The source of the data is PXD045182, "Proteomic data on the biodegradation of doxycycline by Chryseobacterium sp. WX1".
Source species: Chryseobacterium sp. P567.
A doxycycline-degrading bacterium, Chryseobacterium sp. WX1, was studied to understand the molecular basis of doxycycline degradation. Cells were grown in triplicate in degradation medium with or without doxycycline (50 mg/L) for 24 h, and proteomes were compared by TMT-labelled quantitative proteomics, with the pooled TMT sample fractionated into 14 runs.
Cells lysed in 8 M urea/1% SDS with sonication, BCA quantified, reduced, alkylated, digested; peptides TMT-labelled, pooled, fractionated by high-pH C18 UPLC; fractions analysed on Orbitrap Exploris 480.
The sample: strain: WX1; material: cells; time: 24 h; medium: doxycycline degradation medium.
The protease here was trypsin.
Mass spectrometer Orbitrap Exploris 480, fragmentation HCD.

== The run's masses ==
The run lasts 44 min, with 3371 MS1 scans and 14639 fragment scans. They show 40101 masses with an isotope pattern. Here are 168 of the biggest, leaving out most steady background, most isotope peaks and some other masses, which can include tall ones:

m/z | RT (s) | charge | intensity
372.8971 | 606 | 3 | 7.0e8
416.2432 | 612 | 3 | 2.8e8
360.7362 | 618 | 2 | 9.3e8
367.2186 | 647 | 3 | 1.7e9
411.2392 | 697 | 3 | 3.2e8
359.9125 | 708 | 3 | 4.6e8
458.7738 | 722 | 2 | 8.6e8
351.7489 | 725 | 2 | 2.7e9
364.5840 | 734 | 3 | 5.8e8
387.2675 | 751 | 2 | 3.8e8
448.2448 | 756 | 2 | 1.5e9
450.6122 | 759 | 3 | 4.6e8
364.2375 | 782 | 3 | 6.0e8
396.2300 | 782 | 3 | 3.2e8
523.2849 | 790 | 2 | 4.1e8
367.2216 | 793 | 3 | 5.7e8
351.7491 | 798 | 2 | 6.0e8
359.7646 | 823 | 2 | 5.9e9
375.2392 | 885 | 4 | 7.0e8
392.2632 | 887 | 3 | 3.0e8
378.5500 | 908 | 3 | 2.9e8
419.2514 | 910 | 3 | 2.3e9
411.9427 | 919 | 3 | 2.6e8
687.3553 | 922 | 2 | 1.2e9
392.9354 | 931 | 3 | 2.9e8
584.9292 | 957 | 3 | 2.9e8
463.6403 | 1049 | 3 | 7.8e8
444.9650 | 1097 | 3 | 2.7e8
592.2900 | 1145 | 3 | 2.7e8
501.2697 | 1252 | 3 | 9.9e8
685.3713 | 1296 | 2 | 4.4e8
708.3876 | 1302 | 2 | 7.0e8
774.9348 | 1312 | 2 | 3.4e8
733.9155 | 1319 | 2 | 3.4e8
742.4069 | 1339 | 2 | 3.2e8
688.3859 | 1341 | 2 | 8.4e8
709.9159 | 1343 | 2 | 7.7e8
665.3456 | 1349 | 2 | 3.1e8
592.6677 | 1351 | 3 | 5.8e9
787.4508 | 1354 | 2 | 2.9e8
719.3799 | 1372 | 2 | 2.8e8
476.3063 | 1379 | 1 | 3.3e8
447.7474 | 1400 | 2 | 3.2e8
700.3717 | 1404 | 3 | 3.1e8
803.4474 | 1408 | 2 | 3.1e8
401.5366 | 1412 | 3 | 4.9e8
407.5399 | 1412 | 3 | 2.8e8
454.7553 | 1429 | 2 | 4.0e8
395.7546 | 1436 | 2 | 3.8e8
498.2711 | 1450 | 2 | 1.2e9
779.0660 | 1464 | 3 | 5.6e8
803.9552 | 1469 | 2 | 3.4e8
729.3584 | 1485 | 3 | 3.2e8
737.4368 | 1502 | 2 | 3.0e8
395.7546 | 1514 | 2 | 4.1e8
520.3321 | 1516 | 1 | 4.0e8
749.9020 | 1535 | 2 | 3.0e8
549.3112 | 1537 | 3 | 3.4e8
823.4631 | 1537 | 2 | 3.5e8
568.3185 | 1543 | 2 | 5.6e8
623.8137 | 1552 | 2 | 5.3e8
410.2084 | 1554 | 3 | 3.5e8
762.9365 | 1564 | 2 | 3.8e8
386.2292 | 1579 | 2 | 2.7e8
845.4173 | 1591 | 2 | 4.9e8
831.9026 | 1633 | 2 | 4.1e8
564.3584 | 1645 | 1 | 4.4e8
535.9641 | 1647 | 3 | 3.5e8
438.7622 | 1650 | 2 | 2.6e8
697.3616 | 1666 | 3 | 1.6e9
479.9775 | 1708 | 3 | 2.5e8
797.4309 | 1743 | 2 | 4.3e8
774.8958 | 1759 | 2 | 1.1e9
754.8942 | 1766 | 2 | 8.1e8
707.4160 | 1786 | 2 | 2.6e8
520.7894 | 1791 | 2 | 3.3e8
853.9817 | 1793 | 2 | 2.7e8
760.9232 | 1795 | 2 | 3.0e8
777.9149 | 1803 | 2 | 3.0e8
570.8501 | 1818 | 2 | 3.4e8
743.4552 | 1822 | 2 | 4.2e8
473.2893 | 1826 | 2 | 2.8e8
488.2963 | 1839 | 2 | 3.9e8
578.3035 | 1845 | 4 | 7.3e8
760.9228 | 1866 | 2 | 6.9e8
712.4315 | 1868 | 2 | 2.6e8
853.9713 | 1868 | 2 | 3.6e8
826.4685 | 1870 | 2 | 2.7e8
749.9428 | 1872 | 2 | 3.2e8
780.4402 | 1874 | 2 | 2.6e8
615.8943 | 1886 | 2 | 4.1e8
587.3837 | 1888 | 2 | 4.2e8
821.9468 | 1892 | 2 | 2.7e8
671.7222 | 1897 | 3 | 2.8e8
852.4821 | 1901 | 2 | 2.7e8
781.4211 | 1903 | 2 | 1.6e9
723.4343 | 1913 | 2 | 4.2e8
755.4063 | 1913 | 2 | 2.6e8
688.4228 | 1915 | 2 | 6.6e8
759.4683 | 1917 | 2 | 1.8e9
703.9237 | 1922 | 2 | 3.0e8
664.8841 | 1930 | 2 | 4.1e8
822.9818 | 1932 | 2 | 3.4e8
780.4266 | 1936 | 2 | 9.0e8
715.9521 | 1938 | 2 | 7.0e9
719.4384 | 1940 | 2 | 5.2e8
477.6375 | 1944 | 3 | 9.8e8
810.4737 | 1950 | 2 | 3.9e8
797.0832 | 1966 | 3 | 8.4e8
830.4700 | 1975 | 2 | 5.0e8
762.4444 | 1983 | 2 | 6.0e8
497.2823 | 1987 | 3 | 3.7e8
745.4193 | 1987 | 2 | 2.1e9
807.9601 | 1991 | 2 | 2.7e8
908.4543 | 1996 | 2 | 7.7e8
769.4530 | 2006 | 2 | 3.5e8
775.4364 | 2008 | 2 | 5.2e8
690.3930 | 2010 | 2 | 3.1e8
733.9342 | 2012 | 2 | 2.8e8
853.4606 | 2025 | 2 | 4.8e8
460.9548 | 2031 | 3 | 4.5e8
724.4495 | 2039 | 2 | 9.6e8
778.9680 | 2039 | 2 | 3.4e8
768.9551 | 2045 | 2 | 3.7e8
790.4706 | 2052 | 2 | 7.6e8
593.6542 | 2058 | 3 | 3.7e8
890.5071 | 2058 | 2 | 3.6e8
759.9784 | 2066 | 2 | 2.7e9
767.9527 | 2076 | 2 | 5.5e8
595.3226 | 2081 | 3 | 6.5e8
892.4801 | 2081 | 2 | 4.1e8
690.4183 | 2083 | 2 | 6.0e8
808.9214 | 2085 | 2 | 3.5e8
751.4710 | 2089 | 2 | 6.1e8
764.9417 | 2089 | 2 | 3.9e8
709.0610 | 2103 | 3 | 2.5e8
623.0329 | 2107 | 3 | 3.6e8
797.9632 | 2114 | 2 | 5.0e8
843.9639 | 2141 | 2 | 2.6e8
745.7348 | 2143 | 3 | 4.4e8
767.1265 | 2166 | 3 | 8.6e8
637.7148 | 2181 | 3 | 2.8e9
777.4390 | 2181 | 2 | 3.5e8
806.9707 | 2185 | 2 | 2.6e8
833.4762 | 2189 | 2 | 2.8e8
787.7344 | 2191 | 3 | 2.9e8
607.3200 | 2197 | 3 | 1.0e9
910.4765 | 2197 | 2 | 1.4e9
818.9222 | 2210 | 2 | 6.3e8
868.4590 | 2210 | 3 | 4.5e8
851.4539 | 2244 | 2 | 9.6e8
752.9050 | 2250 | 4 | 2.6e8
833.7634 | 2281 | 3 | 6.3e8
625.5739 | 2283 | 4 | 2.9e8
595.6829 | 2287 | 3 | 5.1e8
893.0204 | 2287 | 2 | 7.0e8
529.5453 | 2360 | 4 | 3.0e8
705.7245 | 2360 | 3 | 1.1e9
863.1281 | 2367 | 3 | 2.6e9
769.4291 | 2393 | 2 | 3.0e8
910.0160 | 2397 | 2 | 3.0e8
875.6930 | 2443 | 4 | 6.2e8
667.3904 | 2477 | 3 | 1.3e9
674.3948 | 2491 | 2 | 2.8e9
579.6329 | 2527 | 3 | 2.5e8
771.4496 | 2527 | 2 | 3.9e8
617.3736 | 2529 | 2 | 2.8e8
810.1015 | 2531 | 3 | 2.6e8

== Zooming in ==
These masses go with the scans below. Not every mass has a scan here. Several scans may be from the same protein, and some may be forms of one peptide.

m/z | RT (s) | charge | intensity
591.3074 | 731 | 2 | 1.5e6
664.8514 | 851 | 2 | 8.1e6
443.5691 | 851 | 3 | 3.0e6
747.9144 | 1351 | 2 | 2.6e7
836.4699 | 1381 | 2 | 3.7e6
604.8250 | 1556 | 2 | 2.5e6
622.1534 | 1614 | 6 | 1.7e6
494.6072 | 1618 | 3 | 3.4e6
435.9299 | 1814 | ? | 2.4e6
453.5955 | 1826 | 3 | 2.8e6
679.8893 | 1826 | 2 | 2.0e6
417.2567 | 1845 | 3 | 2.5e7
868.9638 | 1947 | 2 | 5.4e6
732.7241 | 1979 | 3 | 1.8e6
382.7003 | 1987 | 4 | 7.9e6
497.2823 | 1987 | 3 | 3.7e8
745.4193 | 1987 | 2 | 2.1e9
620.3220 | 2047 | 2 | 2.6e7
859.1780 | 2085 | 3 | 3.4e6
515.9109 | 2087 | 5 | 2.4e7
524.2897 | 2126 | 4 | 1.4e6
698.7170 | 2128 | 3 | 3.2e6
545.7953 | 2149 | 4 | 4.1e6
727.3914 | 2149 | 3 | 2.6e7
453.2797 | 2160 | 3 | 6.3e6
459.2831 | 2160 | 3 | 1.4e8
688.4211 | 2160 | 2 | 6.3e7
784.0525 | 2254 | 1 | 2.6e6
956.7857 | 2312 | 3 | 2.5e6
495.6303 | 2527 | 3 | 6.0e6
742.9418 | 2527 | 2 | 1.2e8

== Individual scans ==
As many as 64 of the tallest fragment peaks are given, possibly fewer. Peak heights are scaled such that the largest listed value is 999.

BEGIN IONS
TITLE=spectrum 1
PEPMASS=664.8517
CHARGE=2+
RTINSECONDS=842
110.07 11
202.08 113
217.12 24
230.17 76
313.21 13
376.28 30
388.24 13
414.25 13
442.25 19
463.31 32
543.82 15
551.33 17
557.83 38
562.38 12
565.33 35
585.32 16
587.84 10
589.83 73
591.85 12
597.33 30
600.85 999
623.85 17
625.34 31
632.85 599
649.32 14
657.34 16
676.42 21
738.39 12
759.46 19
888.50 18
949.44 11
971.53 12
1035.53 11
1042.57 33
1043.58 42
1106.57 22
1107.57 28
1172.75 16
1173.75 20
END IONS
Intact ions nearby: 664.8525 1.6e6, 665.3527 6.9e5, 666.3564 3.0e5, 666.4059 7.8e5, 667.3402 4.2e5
Sequences that fit: {"(+229.16)-M(+15.99)EM(+15.99)NVSK(+229.16)": "fairly confident"}
Identified fragments: tag ion 230.17, y(1) 376.28, b(2)-CH4SO 442.25, y(2) 463.31, y(3) 562.38, precursor-CH4SO^2 632.85, y(4) 676.42, y(5)-CH4SO 759.46, y(6)-CH4SO 888.50

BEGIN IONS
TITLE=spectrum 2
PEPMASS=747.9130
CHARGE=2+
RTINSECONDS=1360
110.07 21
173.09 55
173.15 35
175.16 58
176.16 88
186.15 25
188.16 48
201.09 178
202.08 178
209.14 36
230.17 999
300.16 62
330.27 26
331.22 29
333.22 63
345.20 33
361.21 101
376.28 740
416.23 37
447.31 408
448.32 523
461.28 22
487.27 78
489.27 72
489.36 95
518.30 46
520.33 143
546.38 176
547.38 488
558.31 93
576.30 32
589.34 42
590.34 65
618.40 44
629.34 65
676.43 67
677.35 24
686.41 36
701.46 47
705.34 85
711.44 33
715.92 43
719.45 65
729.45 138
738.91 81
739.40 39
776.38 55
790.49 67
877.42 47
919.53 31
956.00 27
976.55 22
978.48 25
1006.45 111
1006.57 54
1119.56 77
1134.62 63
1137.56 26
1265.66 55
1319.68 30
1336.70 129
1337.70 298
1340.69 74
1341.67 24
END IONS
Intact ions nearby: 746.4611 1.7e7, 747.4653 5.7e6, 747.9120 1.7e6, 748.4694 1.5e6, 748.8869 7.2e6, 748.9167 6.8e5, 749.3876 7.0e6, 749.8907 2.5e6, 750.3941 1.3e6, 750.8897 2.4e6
Sequences that fit: {"(+229.16)-MQSEATEIK(+229.16)": "confident"}
Identified fragments: tag ion 230.17, a(1) 333.22, b(1) 361.21, y(1) 376.28, a(2) 461.28, b(2) 489.27, y(2) 489.36, b(3) 576.30, y(3) 618.40, a(4) 677.35, b(4) 705.34, y(4) 719.45, precursor-H2O^2 738.91, precursor-NH3^2 739.40, b(5) 776.38, y(5) 790.49, b(6) 877.42, y(6) 919.53, y(7) 1006.57, b(8) 1119.56, y(8) 1134.62

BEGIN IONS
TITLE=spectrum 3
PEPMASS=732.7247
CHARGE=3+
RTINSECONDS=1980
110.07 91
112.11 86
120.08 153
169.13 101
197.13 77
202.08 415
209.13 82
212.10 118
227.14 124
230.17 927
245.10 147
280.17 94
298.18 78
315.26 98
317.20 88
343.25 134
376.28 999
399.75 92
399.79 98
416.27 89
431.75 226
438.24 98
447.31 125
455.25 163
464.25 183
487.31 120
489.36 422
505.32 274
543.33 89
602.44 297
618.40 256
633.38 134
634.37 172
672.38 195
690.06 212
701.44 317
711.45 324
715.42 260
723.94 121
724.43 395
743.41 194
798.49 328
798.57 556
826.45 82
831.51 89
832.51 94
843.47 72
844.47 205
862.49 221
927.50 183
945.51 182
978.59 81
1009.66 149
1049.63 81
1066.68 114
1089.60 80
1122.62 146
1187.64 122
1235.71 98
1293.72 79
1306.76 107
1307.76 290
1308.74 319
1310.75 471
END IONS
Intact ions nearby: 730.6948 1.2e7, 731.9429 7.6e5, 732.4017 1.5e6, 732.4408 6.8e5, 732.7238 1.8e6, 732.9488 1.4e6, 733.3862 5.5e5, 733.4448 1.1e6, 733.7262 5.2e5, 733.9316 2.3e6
Sequences that fit: {"(+229.16)-AIEEATTLEM(+15.99)PM(+15.99)LEK(+229.16)": "confident"}
Identified fragments: tag ion 230.17, y(1) 376.28, y(5)-CH4SO^2 399.75, y(5)^2 431.75, y(2)-H2O 487.31, y(2) 505.32, b(3) 543.33, y(3) 618.40, b(4) 672.38, y(4)-CH4SO 701.44, a(5) 715.42, b(5) 743.41, y(5)-CH4SO 798.49, b(6)-H2O 826.45, b(6) 844.47, y(5) 862.49, b(7)-H2O 927.50, b(7) 945.51, b(9) 1187.64

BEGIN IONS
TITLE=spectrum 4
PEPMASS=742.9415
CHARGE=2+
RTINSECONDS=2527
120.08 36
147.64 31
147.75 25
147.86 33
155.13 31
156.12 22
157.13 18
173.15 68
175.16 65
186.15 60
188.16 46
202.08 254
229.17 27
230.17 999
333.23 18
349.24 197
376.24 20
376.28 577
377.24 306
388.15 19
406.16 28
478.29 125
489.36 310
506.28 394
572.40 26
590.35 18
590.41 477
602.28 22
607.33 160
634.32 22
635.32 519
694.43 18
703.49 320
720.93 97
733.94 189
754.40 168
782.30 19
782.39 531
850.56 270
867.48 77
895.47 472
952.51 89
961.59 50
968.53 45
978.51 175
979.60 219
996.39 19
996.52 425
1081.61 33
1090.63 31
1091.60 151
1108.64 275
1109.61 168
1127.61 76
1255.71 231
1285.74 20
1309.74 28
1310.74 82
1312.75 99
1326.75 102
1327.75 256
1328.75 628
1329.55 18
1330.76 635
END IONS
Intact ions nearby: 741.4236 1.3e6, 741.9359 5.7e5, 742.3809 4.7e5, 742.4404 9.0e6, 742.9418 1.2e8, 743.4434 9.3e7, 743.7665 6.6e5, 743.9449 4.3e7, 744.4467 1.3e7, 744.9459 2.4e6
Sequences that fit: {"(+229.16)-FEEFLTLK(+229.16)": "confident"}
Identified fragments: immonium F 120.08, tag ion 230.17, a(1) 349.24, y(1) 376.28, b(1) 377.24, int EEF-H2O 388.15, int EEF 406.16, a(2) 478.29, y(2) 489.36, b(2) 506.28, y(3)-H2O 572.40, y(3) 590.41, a(3) 607.33, b(3) 635.32, y(4) 703.49, precursor-H2O^2 733.94, a(4) 754.40, b(4) 782.39, y(5) 850.56, a(5) 867.48, b(5) 895.47, y(6)-H2O 961.59, a(6) 968.53, b(6)-H2O 978.51, y(6) 979.60, b(6) 996.52, a(7) 1081.61, y(7)-H2O 1090.63, b(7)-H2O 1091.60, y(7) 1108.64, b(7) 1109.61

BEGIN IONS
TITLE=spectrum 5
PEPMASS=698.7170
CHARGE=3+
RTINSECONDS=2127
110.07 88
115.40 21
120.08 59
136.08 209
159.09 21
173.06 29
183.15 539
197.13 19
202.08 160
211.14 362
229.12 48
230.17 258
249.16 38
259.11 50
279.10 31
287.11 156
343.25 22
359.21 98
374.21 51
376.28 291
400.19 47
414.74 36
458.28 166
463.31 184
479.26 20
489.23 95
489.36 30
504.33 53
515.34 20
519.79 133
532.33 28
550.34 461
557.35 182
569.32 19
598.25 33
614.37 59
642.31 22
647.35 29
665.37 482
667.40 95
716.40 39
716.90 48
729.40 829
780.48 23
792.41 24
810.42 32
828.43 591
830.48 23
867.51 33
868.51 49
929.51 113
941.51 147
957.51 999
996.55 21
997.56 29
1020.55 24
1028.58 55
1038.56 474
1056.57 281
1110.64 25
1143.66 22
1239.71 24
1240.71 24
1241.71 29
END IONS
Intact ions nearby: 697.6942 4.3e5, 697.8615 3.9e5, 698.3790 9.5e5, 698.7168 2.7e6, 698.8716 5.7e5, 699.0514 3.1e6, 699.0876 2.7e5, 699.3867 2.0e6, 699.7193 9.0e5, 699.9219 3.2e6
Sequences that fit: {"(+229.16)-EVVGDVEVPLYDSSK(+229.16)": "confident"}
Identified fragments: immonium Y 136.08, int GD 173.06, int PL-CO 183.15, int VP 197.13, int PL 211.14, int VE 229.12, tag ion 230.17, int YD 279.10, b(1) 359.21, int PLY 374.21, y(1) 376.28, b(2) 458.28, y(2) 463.31, int PLYD 489.23, y(7)^2 519.79, y(3)-H2O 532.33, y(3) 550.34, b(3) 557.35, y(8)^2 569.32, b(4) 614.37, y(4)-H2O 647.35, y(4) 665.37, b(5) 729.40, y(5)-H2O 810.42, y(5) 828.43, a(7) 929.51, y(6) 941.51, b(7) 957.51, y(7)-H2O 1020.55, a(8) 1028.58, y(7) 1038.56, b(8) 1056.57

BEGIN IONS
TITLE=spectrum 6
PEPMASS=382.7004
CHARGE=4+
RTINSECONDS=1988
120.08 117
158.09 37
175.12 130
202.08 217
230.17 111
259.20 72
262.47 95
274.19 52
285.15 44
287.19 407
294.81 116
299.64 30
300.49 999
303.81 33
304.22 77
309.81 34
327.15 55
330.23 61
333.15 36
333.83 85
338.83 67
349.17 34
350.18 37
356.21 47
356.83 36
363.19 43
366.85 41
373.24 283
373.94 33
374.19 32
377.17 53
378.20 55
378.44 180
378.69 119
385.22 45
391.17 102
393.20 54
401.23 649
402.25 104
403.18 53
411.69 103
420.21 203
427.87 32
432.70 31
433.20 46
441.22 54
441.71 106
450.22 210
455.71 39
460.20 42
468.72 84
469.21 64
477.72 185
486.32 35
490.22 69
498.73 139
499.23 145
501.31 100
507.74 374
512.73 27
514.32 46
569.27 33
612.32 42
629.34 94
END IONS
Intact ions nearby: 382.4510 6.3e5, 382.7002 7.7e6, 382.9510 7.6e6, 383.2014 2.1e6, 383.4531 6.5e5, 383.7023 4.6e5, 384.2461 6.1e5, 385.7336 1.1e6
Sequences that fit: unassigned

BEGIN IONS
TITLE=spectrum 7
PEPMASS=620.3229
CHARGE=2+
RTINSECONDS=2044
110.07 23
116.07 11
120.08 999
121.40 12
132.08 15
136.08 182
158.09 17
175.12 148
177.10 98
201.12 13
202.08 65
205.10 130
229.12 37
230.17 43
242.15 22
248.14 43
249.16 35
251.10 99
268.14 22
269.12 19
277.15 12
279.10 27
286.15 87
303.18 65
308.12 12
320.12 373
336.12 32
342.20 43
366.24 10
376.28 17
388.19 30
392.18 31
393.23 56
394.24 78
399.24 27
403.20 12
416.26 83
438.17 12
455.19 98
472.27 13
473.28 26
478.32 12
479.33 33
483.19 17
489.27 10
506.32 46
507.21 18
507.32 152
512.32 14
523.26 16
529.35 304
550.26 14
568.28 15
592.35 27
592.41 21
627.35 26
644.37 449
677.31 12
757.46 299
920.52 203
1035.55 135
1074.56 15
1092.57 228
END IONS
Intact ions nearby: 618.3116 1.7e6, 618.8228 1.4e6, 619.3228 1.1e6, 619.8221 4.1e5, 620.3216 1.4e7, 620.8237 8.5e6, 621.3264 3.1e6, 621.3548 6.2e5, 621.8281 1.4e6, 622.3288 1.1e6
Sequences that fit: {"FGDYIDLIQR": "confident"}
Identified fragments: immonium F 120.08, immonium Y 136.08, y(1)-NH3 158.09, y(1) 175.12, a(2) 177.10, int ID-CO 201.12, b(2) 205.10, int ID 229.12, int IQ 242.15, int YI-CO 249.16, int DY-CO 251.10, int YI 277.15, int DY 279.10, y(2)-NH3 286.15, y(2) 303.18, b(3) 320.12, int GDY 336.12, int IDL 342.20, int DYI 392.18, y(3)-NH3 399.24, y(3) 416.26, a(4) 455.19, b(4) 483.19, int DYID 507.21, y(4)-NH3 512.32, y(4) 529.35, y(5)-NH3 627.35, y(5) 644.37, y(6) 757.46, y(7) 920.52, y(8) 1035.55, y(9)-H2O 1074.56, y(9) 1092.57

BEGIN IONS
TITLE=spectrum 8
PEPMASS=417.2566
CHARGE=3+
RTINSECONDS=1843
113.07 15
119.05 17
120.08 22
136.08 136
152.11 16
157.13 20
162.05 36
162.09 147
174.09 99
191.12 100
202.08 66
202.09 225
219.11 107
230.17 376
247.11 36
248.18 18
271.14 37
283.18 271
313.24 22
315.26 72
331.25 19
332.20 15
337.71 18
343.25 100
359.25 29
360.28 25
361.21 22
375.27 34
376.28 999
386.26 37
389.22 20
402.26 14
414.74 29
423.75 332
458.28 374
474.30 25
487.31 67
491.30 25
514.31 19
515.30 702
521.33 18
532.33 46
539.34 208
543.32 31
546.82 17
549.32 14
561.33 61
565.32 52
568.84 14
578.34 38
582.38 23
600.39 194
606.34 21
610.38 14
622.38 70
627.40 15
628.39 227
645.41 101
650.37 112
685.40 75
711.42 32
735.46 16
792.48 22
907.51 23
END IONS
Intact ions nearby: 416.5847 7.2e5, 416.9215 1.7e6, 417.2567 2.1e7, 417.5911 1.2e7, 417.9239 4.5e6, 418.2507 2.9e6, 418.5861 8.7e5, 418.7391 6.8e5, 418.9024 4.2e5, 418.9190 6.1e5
Sequences that fit: {"(+229.16)-IDGLT(-18.01)YK(+229.16)": "fairly confident"}
Identified fragments: immonium Y 136.08, int T(-18.01)Y-CO 219.11, tag ion 230.17, int T(-18.01)Y 247.11, a(1) 315.26, b(1) 343.25, y(1)-NH3 359.25, y(1) 376.28, b(2) 458.28, a(3) 487.31, b(3) 515.30, y(2)-H2O 521.33, y(2) 539.34, a(4) 600.39, b(4)-H2O 610.38, y(3) 622.38, b(4) 628.39, b(5) 711.42, y(4) 735.46, y(5) 792.48, y(6) 907.51

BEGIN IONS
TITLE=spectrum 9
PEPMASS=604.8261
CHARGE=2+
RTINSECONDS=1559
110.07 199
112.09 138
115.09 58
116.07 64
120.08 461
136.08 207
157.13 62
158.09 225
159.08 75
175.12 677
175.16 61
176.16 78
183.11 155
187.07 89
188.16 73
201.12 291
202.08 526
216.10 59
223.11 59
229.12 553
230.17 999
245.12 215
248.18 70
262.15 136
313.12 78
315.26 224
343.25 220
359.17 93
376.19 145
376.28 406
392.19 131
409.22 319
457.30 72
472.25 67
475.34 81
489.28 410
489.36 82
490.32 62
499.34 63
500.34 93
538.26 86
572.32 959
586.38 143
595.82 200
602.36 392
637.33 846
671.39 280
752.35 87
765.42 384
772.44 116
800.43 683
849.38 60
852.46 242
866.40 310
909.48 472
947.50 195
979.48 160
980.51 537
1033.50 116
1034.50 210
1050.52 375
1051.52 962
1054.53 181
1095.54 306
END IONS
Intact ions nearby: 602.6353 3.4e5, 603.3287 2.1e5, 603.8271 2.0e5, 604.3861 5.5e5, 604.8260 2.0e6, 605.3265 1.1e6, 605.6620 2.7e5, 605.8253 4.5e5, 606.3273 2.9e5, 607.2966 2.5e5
Sequences that fit: {"(+229.16)-INDVEFSR": "confident"}
Identified fragments: immonium R-NH3 112.09, immonium F 120.08, y(1)-NH3 158.09, y(1) 175.12, tag ion 230.17, y(2)-NH3 245.12, y(2) 262.15, a(1) 315.26, b(1) 343.25, y(3)-NH3 392.19, y(3) 409.22, b(2) 457.30, y(4) 538.26, b(3) 572.32, precursor-H2O^2 595.82, y(5) 637.33, b(4) 671.39, y(6) 752.35, a(5) 772.44, b(5) 800.43, y(7)-NH3 849.38, y(7) 866.40, b(6) 947.50

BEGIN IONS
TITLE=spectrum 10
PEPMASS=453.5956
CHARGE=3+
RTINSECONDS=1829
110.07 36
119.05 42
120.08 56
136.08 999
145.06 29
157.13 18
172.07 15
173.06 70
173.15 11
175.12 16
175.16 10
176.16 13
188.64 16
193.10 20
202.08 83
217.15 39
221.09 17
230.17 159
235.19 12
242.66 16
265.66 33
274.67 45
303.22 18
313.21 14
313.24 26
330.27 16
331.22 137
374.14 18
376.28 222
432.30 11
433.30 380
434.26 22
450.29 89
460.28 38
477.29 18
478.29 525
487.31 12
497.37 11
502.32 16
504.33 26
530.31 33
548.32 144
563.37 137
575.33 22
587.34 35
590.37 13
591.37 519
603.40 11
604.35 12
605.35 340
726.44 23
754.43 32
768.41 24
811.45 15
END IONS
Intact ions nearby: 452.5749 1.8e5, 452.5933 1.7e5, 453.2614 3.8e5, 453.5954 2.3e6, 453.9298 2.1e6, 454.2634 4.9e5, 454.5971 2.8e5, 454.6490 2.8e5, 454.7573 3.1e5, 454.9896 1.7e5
Sequences that fit: {"(+229.16)-TFLYGN(+0.98)GK(+229.16)": "confident"}
Identified fragments: immonium F 120.08, immonium Y 136.08, int GN(+0.98)-CO 145.06, int GN(+0.98) 173.06, y(1)^2 188.64, int YG-CO 193.10, y(2)^2 217.15, int YG 221.09, tag ion 230.17, y(3)^2 274.67, a(1) 303.22, b(1) 331.22, y(1) 376.28, y(2) 433.30, a(2) 450.29, b(2)-H2O 460.28, b(2) 478.29, y(3)-H2O 530.31, y(3) 548.32, a(3) 563.37, y(4)-H2O 587.34, b(3) 591.37, y(4) 605.35, a(4) 726.44, b(4) 754.43, y(5) 768.41, b(5) 811.45

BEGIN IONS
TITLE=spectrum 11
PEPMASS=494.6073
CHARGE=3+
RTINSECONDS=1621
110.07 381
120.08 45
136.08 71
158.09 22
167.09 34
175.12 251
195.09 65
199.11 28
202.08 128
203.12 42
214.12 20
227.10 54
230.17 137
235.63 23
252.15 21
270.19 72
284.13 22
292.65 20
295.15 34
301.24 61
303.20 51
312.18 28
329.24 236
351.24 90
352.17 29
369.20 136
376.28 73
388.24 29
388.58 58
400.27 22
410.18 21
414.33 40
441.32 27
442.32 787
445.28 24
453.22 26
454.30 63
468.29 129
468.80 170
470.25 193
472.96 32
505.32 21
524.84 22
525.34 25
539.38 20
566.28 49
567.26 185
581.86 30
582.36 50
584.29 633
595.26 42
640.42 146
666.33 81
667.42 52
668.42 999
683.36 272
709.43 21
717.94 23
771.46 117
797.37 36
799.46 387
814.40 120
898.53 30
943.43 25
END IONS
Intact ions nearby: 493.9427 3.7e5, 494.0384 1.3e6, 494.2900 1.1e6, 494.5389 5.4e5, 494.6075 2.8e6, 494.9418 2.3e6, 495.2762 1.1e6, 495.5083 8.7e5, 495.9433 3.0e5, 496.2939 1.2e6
Sequences that fit: {"(+229.16)-VLPEMVNTGHR": "confident"}
Identified fragments: immonium H 110.07, y(1)-NH3 158.09, int GH-CO 167.09, y(1) 175.12, int GH 195.09, int PE-CO 199.11, int VN 214.12, int PE 227.10, tag ion 230.17, y(4)^2 235.63, y(5)-NH3^2 284.13, y(5)^2 292.65, y(2)-NH3 295.15, a(1) 301.24, y(2) 312.18, b(1) 329.24, y(3)-NH3 352.17, y(3) 369.20, int NTGH 410.18, a(2) 414.33, b(2) 442.32, y(4)-NH3 453.22, y(4) 470.25, b(3) 539.38, y(5)-H2O 566.28, y(5)-NH3 567.26, y(5) 584.29, a(4) 640.42, y(6)-NH3 666.33, b(4) 668.42, y(6) 683.36, a(5) 771.46, y(7)-NH3 797.37, b(5) 799.46, y(7) 814.40, b(6) 898.53, y(8) 943.43

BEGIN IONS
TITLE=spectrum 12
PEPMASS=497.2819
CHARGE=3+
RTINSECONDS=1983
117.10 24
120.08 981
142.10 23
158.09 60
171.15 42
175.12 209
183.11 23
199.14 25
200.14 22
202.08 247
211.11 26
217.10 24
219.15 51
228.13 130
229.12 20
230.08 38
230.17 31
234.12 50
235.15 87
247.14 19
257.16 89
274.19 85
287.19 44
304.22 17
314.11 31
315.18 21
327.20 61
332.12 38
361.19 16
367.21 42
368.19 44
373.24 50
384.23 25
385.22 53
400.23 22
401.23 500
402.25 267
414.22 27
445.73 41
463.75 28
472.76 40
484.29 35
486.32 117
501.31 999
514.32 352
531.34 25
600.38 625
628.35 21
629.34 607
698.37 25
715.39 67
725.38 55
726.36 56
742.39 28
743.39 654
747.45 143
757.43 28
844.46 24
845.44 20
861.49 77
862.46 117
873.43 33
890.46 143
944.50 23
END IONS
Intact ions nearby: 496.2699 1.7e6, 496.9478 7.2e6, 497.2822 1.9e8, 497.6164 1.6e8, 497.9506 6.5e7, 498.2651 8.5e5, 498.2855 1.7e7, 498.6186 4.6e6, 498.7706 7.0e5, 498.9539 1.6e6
Sequences that fit: {"(+229.16)-GNLDNFVVQVR": "confident"}
Identified fragments: immonium F 120.08, y(1)-NH3 158.09, int VV-CO 171.15, y(1) 175.12, int VV 199.14, int NL-CO 200.14, int FV-CO 219.15, int NL 228.13, int LD 229.12, int DN 230.08, tag ion 230.17, int FV 247.14, y(2)-NH3 257.16, y(2) 274.19, b(1) 287.19, int VVQ 327.20, int NFV 361.19, a(2) 373.24, y(3)-H2O 384.23, y(3)-NH3 385.22, b(2) 401.23, y(3) 402.25, y(4)-NH3 484.29, a(3) 486.32, y(4) 501.31, b(3) 514.32, y(5) 600.38, b(4) 629.34, a(5) 715.39, b(5)-H2O 725.38, b(5)-NH3 726.36, b(5) 743.39, y(6) 747.45, y(7)-NH3 844.46, y(7) 861.49, a(6) 862.46, b(6)-NH3 873.43, b(6) 890.46

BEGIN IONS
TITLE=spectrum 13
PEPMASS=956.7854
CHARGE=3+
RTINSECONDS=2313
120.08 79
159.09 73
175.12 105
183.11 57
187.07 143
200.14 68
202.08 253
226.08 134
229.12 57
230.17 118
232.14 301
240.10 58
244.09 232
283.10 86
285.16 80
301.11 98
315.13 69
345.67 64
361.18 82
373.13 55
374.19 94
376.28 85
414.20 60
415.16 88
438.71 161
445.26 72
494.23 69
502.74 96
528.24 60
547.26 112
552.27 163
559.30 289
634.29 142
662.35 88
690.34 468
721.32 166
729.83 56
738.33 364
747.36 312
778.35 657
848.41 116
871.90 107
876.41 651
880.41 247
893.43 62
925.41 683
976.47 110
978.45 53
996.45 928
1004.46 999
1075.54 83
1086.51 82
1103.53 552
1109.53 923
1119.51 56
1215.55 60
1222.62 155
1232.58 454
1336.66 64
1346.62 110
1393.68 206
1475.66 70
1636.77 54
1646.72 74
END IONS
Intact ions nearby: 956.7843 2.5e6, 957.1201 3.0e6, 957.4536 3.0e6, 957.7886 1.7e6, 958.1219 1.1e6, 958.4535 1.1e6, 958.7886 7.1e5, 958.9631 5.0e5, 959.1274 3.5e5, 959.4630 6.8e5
Sequences that fit: {"(+229.16)-TNNMGEQVENEGNILAFGSSWEGR": "confident"}
Identified fragments: immonium F 120.08, immonium W 159.09, y(1) 175.12, int GE 187.07, int EN-H2O 226.08, int VE 229.12, tag ion 230.17, y(2) 232.14, int EN 244.09, int NEG-H2O 283.10, int GNI 285.16, int NEG 301.11, int GEQ 315.13, y(3) 361.18, int ENE 373.13, int GEQV 414.20, int NEGN 415.16, b(2) 445.26, y(4) 547.26, b(3) 559.30, y(5) 634.29, a(4) 662.35, b(4) 690.34, y(6) 721.32, b(5) 747.36, y(7) 778.35, a(6) 848.41, b(6) 876.41, y(8) 925.41, a(7) 976.47, y(9)-H2O 978.45, y(9) 996.45, b(7) 1004.46, a(8) 1075.54, b(8)-NH3 1086.51, b(8) 1103.53, y(10) 1109.53, b(9)-NH3 1215.55, y(11) 1222.62, b(9) 1232.58, y(12) 1336.66, b(10) 1346.62, y(13) 1393.68, b(11) 1475.66, y(15) 1636.77, b(13) 1646.72

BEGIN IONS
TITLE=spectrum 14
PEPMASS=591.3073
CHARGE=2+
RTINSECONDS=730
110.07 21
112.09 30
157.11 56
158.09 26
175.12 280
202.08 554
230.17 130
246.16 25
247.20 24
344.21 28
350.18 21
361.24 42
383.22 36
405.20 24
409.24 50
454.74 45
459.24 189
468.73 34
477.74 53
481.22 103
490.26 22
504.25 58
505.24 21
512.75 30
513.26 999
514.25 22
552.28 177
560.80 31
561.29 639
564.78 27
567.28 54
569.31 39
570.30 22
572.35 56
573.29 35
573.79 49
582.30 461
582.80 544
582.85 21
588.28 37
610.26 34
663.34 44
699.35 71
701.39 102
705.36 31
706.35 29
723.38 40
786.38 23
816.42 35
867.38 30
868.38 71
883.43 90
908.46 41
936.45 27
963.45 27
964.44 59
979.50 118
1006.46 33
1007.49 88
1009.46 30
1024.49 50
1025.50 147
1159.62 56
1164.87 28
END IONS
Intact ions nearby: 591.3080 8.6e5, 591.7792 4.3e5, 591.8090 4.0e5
Sequences that fit: {"(+229.16)-NDEQVVAR + a sodium ion in place of a proton (+21.982 Da) (site open)": "leaning"}
Identified fragments: immonium R-NH3 112.09, y(1)-H2O 157.11, y(1)-NH3 158.09, y(1) 175.12, tag ion 230.17, y(2) 246.16, b(1) 344.21, b(2) 459.24, y(5) 572.35, precursor-H2O^2 582.30, precursor-NH3^2 582.80, b(3) 610.26, y(6)-H2O 705.36, y(6)-NH3 706.35, y(6) 723.38, a(6) 908.46, b(6) 936.45

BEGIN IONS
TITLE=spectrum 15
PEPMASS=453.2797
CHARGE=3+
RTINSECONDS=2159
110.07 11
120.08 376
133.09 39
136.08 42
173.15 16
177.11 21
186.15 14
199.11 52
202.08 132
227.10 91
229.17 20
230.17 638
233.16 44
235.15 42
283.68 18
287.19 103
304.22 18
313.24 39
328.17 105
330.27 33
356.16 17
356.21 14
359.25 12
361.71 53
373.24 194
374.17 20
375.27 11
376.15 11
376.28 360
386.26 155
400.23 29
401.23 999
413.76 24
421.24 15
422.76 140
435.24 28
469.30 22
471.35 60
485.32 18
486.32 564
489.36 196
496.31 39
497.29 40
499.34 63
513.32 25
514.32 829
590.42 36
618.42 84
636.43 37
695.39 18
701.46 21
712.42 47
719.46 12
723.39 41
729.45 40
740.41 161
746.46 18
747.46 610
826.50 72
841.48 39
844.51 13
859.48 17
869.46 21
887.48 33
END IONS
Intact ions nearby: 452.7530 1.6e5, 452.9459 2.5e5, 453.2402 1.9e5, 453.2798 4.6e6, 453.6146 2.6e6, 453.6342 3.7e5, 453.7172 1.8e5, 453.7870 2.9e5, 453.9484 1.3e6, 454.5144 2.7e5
Sequences that fit: unknown

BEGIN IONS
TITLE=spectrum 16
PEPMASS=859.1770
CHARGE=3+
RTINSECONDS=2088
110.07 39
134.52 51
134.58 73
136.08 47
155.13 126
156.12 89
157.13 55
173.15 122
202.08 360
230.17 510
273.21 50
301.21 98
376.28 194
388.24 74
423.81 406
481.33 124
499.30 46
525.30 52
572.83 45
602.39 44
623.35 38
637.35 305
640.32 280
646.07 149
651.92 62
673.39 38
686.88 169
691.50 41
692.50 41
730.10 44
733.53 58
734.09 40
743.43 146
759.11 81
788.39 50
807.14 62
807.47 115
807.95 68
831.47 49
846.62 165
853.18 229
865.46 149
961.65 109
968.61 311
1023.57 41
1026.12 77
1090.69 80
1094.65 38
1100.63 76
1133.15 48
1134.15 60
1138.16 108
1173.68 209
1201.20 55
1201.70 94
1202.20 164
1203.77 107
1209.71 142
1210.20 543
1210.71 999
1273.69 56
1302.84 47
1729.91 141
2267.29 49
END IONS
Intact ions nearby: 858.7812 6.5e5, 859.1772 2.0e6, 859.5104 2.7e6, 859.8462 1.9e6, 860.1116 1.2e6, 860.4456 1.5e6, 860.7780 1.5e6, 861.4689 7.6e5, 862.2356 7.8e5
Sequences that fit: {"(+229.16)-ASHDK(+229.16)FEVLEDLK(+229.16)K(+229.16)": "confident"}
Identified fragments: immonium H 110.07, tag ion 230.17, a(1) 273.21, b(1) 301.21, y(1) 376.28, b(2) 388.24, y(3)^2 423.81, y(4)^2 481.33, b(5)^2 499.30, b(3) 525.30, b(6)^2 572.83, y(6)^2 602.39, b(7)^2 637.35, b(4) 640.32, y(7)^2 651.92, b(8)^2 686.88, y(12)^3 730.10, y(2) 733.53, b(9)^2 743.43, y(13)^3 759.11, b(10)^2 807.95, y(3) 846.62, precursor-H2O^3 853.18, b(11)^2 865.46, y(4) 961.65, y(10)^2 968.61, y(11)^2 1026.12, y(5) 1090.69, y(12)^2 1094.65, b(13)^2 1100.63, y(13)^2 1138.16, y(6) 1203.77, b(7) 1273.69, y(7) 1302.84, b(11) 1729.91

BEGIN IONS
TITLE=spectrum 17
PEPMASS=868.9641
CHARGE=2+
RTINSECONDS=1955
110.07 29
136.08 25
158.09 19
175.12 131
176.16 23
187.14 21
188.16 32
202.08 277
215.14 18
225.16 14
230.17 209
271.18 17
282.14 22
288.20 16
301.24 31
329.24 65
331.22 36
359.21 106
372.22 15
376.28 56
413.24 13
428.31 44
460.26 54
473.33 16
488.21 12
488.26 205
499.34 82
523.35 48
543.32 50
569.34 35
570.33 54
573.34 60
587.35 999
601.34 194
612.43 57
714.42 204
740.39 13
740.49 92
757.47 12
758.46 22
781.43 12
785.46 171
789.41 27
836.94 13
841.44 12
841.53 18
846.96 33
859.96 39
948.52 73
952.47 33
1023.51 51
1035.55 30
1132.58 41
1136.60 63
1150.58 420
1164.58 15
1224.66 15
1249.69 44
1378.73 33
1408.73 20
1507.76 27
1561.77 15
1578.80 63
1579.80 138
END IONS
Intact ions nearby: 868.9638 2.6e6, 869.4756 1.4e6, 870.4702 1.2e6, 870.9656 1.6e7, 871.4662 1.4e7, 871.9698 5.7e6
Sequences that fit: {"(+229.16)-EEILAYSDPTTLR": "confident"}
Identified fragments: immonium Y 136.08, y(1)-NH3 158.09, y(1) 175.12, int TL-CO 187.14, int TL 215.14, tag ion 230.17, y(2)-NH3 271.18, y(2) 288.20, a(1) 331.22, b(1) 359.21, y(3)-NH3 372.22, int PTTL 413.24, a(2) 460.26, b(2) 488.26, y(5)-H2O 569.34, y(5)-NH3 570.33, a(3) 573.34, y(5) 587.35, b(3) 601.34, b(4) 714.42, a(5) 757.47, b(5) 785.46, y(7) 789.41, precursor-H2O^2 859.96, b(6) 948.52, y(8) 952.47, y(9) 1023.51, b(7) 1035.55, b(8)-H2O 1132.58, y(10) 1136.60, b(8) 1150.58, y(11) 1249.69, y(12) 1378.73

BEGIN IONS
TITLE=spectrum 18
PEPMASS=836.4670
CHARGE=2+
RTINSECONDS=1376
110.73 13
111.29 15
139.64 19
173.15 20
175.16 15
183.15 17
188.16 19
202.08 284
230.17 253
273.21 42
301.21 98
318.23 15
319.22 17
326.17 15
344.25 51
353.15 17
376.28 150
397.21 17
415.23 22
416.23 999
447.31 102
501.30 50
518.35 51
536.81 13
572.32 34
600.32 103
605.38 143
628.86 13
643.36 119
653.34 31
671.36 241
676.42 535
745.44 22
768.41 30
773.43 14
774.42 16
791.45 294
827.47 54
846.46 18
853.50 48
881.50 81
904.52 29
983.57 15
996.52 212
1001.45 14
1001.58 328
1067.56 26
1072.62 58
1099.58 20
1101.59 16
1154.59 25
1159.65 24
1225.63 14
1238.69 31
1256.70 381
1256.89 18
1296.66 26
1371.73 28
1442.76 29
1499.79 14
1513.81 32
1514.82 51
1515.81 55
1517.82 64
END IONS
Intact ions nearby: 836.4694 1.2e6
Sequences that fit: {"(+229.16)-ADPSAPIN(+0.98)ASAAK(+229.16)": "confident"}
Identified fragments: tag ion 230.17, a(1) 273.21, b(1) 301.21, int PIN(+0.98) 326.17, y(1) 376.28, int APIN(+0.98) 397.21, b(2) 416.23, y(2) 447.31, y(8)^2 501.30, y(3) 518.35, y(9)^2 536.81, a(4) 572.32, b(4) 600.32, y(4) 605.38, y(11)^2 628.86, a(5) 643.36, b(5)-H2O 653.34, b(5) 671.36, y(5) 676.42, b(6) 768.41, y(6)-H2O 773.43, y(6)-NH3 774.42, y(6) 791.45, precursor-H2O^2 827.47, a(7) 853.50, b(7) 881.50, y(7) 904.52, y(8)-H2O 983.57, b(8) 996.52, y(8) 1001.58, b(9) 1067.56, y(9) 1072.62, b(10) 1154.59, y(10) 1159.65, b(11) 1225.63, y(11)-H2O 1238.69, y(11) 1256.70, b(12) 1296.66, y(12) 1371.73

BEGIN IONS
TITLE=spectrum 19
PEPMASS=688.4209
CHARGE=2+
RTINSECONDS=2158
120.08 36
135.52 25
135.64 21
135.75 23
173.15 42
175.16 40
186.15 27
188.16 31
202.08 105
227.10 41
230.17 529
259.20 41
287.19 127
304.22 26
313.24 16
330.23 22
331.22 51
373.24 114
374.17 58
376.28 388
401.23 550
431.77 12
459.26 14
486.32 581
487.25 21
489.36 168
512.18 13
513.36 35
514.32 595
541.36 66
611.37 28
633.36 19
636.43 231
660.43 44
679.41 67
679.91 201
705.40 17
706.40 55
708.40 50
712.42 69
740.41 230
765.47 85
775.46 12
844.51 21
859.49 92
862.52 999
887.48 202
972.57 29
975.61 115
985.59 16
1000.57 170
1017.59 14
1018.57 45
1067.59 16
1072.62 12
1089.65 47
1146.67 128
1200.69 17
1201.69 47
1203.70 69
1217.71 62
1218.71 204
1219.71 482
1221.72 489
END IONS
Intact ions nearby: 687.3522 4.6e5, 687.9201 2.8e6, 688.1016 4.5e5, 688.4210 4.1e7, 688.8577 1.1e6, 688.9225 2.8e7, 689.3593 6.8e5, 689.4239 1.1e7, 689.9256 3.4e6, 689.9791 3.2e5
Sequences that fit: {"(+229.16)-GNLPEFLK(+229.16)": "confident"}
Identified fragments: immonium F 120.08, int PE 227.10, tag ion 230.17, a(1) 259.20, b(1) 287.19, a(2) 373.24, int PEF 374.17, y(1) 376.28, b(2) 401.23, y(5)^2 431.77, a(3) 486.32, int LPEF 487.25, y(2) 489.36, b(3) 514.32, b(4) 611.37, y(3) 636.43, precursor-H2O^2 679.41, precursor-NH3^2 679.91, a(5) 712.42, b(5) 740.41, y(4) 765.47, y(5)-H2O 844.51, a(6) 859.49, y(5) 862.52, b(6) 887.48, a(7) 972.57, y(6) 975.61, b(7) 1000.57, y(7)-NH3 1072.62, y(7) 1089.65

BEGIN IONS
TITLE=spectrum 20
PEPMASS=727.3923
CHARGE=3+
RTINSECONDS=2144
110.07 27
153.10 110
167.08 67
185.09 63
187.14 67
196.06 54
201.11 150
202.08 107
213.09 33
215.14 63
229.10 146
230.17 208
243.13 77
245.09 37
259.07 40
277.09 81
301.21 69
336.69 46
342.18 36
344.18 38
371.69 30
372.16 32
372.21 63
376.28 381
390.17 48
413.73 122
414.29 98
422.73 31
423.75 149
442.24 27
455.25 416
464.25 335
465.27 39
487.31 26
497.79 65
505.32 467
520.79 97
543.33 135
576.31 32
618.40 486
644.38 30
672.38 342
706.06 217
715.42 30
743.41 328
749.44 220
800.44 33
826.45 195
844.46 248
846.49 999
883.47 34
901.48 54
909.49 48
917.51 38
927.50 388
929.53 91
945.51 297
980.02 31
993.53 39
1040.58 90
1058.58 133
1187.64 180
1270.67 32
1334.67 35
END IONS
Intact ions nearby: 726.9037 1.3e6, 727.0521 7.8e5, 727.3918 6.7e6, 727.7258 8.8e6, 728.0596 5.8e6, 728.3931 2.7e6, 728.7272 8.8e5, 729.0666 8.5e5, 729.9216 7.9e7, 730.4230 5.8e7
Relative to scan 3, this peptide measures about 16.00 Da lighter. Recurring here: that scan's b(4), b(5), b(6), b(7), b(9), y(1), y(2) and y(3). Shifted by that mass, divided by the ion's charge: scan 3's y(5) to 846.49, y(5)^2 to 423.75.
Sequences that fit: {"(+229.16)-AIEEATTLEM(+15.99)PMLEK(+229.16)": "confident"}
Identified fragments: int TL-CO 187.14, int PM-CO 201.11, int TL 215.14, int PM 229.10, tag ion 230.17, int IE 243.13, int M(+15.99)P 245.09, int EM(+15.99)-H2O 259.07, int EM(+15.99) 277.09, b(1) 301.21, int PML 342.18, int TLE 344.18, int LEM(+15.99)-H2O 372.16, y(1) 376.28, int LEM(+15.99) 390.17, b(2) 414.29, y(5)^2 423.75, y(2)-H2O 487.31, y(2) 505.32, b(3) 543.33, y(3) 618.40, a(4) 644.38, b(4) 672.38, precursor-CH4SO^3 706.06, a(5) 715.42, b(5) 743.41, y(4) 749.44, b(6)-H2O 826.45, b(6) 844.46, y(5) 846.49, a(7) 917.51, b(7)-H2O 927.50, y(6)-CH4SO 929.53, b(7) 945.51, y(6) 993.53, b(8)-H2O 1040.58, b(8) 1058.58, b(9) 1187.64, b(10)-CH4SO 1270.67, b(10) 1334.67

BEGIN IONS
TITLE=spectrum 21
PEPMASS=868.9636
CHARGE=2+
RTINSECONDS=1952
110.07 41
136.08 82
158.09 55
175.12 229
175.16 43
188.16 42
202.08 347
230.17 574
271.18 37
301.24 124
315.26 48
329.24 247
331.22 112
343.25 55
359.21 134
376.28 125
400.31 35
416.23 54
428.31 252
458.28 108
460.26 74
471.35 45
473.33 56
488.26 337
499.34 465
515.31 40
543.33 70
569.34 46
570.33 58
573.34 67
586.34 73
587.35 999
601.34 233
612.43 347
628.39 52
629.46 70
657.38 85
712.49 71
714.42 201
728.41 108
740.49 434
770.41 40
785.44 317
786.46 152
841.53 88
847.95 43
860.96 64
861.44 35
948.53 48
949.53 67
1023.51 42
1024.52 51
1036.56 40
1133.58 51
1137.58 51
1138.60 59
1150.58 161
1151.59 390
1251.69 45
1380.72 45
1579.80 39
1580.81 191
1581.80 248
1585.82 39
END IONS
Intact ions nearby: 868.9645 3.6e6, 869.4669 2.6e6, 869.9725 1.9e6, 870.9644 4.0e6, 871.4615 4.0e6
The same precursor as scan 17 and at about the same time. Recurring here: scan 17's b(2), b(3), b(4), b(6), b(8), y(1), y(5) and y(9).
Sequences that fit: {"(+229.16)-EEILAYSDPTTLR": "leaning"}
Identified fragments: immonium Y 136.08, y(1)-NH3 158.09, y(1) 175.12, tag ion 230.17, y(2)-NH3 271.18, a(1) 331.22, b(1) 359.21, a(2) 460.26, b(2) 488.26, y(5)-H2O 569.34, y(5)-NH3 570.33, a(3) 573.34, y(5) 587.35, b(3) 601.34, b(4) 714.42, b(6) 948.53, y(9) 1023.51, y(9) M+1 1024.52, b(8) 1150.58

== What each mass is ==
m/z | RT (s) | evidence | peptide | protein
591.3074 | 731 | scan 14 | (+229.16)-NDEQVVAR with a sodium ion in place of a proton (+21.982 Da) (unlocalised) (uncertain) | MotA/TolQ/ExbB proton channel family protein (A0AAD0YX51), if the peptide is right
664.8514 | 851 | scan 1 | (+229.16)-M(+15.99)EM(+15.99)NVSK(+229.16) | MotA/TolQ/ExbB proton channel family protein (A0AAD0YX51)
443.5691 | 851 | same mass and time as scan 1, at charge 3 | (+229.16)-M(+15.99)EM(+15.99)NVSK(+229.16) | MotA/TolQ/ExbB proton channel family protein (A0AAD0YX51)
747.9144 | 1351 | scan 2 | (+229.16)-MQSEATEIK(+229.16) | Carboxypeptidase regulatory-like domain-containing protein (A0AAD0YV58)
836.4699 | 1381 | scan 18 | (+229.16)-ADPSAPIN(+0.98)ASAAK(+229.16) | Cupin-like domain-containing protein (A0A411DS56)
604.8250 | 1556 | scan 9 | (+229.16)-INDVEFSR | Uncharacterized protein (A0AAD0YVT7)
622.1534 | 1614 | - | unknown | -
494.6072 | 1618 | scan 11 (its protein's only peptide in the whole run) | (+229.16)-VLPEMVNTGHR | Cupin (A0A411DLV4) (rests on one peptide)
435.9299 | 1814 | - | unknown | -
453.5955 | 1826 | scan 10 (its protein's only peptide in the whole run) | (+229.16)-TFLYGN(+0.98)GK(+229.16) | Uncharacterized protein (A0A411DU33) (rests on one peptide)
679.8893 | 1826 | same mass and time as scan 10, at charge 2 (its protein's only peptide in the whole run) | (+229.16)-TFLYGN(+0.98)GK(+229.16) | Uncharacterized protein (A0A411DU33) (rests on one peptide)
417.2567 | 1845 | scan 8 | (+229.16)-IDGLT(-18.01)YK(+229.16) | MotA/TolQ/ExbB proton channel family protein (A0AAD0YX51)
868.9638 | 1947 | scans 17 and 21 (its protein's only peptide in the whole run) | (+229.16)-EEILAYSDPTTLR | Uncharacterized protein (A0A411DQD6) (rests on one peptide)
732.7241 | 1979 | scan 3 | (+229.16)-AIEEATTLEM(+15.99)PM(+15.99)LEK(+229.16) | MotA/TolQ/ExbB proton channel family protein (A0AAD0YX51)
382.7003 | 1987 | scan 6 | unknown | -
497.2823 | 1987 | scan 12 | (+229.16)-GNLDNFVVQVR | MotA/TolQ/ExbB proton channel family protein (A0AAD0YX51)
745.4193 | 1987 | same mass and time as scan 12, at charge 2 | (+229.16)-GNLDNFVVQVR | MotA/TolQ/ExbB proton channel family protein (A0AAD0YX51)
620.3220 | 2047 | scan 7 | FGDYIDLIQR | Cupin-like domain-containing protein (A0A411DS56)
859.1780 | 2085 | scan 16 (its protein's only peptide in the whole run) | (+229.16)-ASHDK(+229.16)FEVLEDLK(+229.16)K(+229.16) | PA2169 family four-helix-bundle protein (A0A411DMF9) (rests on one peptide)
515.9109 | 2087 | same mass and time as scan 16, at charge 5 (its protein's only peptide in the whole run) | (+229.16)-ASHDK(+229.16)FEVLEDLK(+229.16)K(+229.16) | PA2169 family four-helix-bundle protein (A0A411DMF9) (rests on one peptide)
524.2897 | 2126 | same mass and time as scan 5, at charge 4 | (+229.16)-EVVGDVEVPLYDSSK(+229.16) | Cupin-like domain-containing protein (A0A411DS56)
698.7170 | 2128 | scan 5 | (+229.16)-EVVGDVEVPLYDSSK(+229.16) | Cupin-like domain-containing protein (A0A411DS56)
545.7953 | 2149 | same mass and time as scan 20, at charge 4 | (+229.16)-AIEEATTLEM(+15.99)PMLEK(+229.16) | MotA/TolQ/ExbB proton channel family protein (A0AAD0YX51)
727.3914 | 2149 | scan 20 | (+229.16)-AIEEATTLEM(+15.99)PMLEK(+229.16) | MotA/TolQ/ExbB proton channel family protein (A0AAD0YX51)
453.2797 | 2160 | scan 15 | unknown | -
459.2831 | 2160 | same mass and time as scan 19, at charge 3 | (+229.16)-GNLPEFLK(+229.16) | aceB
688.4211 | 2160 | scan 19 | (+229.16)-GNLPEFLK(+229.16) | aceB
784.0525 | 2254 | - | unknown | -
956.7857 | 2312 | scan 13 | (+229.16)-TNNMGEQVENEGNILAFGSSWEGR | a variant or close relative of Carboxypeptidase regulatory-like domain-containing protein (A0AAD0YV58)
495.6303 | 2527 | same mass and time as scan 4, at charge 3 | (+229.16)-FEEFLTLK(+229.16) | aceB
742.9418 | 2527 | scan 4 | (+229.16)-FEEFLTLK(+229.16) | aceB

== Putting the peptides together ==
- Scans 1, 3, 8, 12 and 20: 4 peptides of MotA/TolQ/ExbB proton channel family protein (EG352_12705, A0AAD0YX51, Chryseobacterium indologenes). These scans cover residues 1-7, 112-122, 176-190 and 265-271 of its 287 residues. Scan 14 may belong here too.
- Scans 2 and 13: 2 peptides of Carboxypeptidase regulatory-like domain-containing protein (EG352_14745, A0AAD0YV58, Chryseobacterium indologenes) or of its close relatives.
- Scans 4 and 19: 2 peptides of Malate synthase (aceB, A0A411DK20, Chryseobacterium indologenes). These scans cover residues 55-62 and 512-519 of its 524 residues.
- Scans 5, 7 and 18: 3 peptides of Cupin-like domain-containing protein (EU348_19335, A0A411DS56, Chryseobacterium indologenes). These scans cover residues 52-79 and 82-91 of its 293 residues.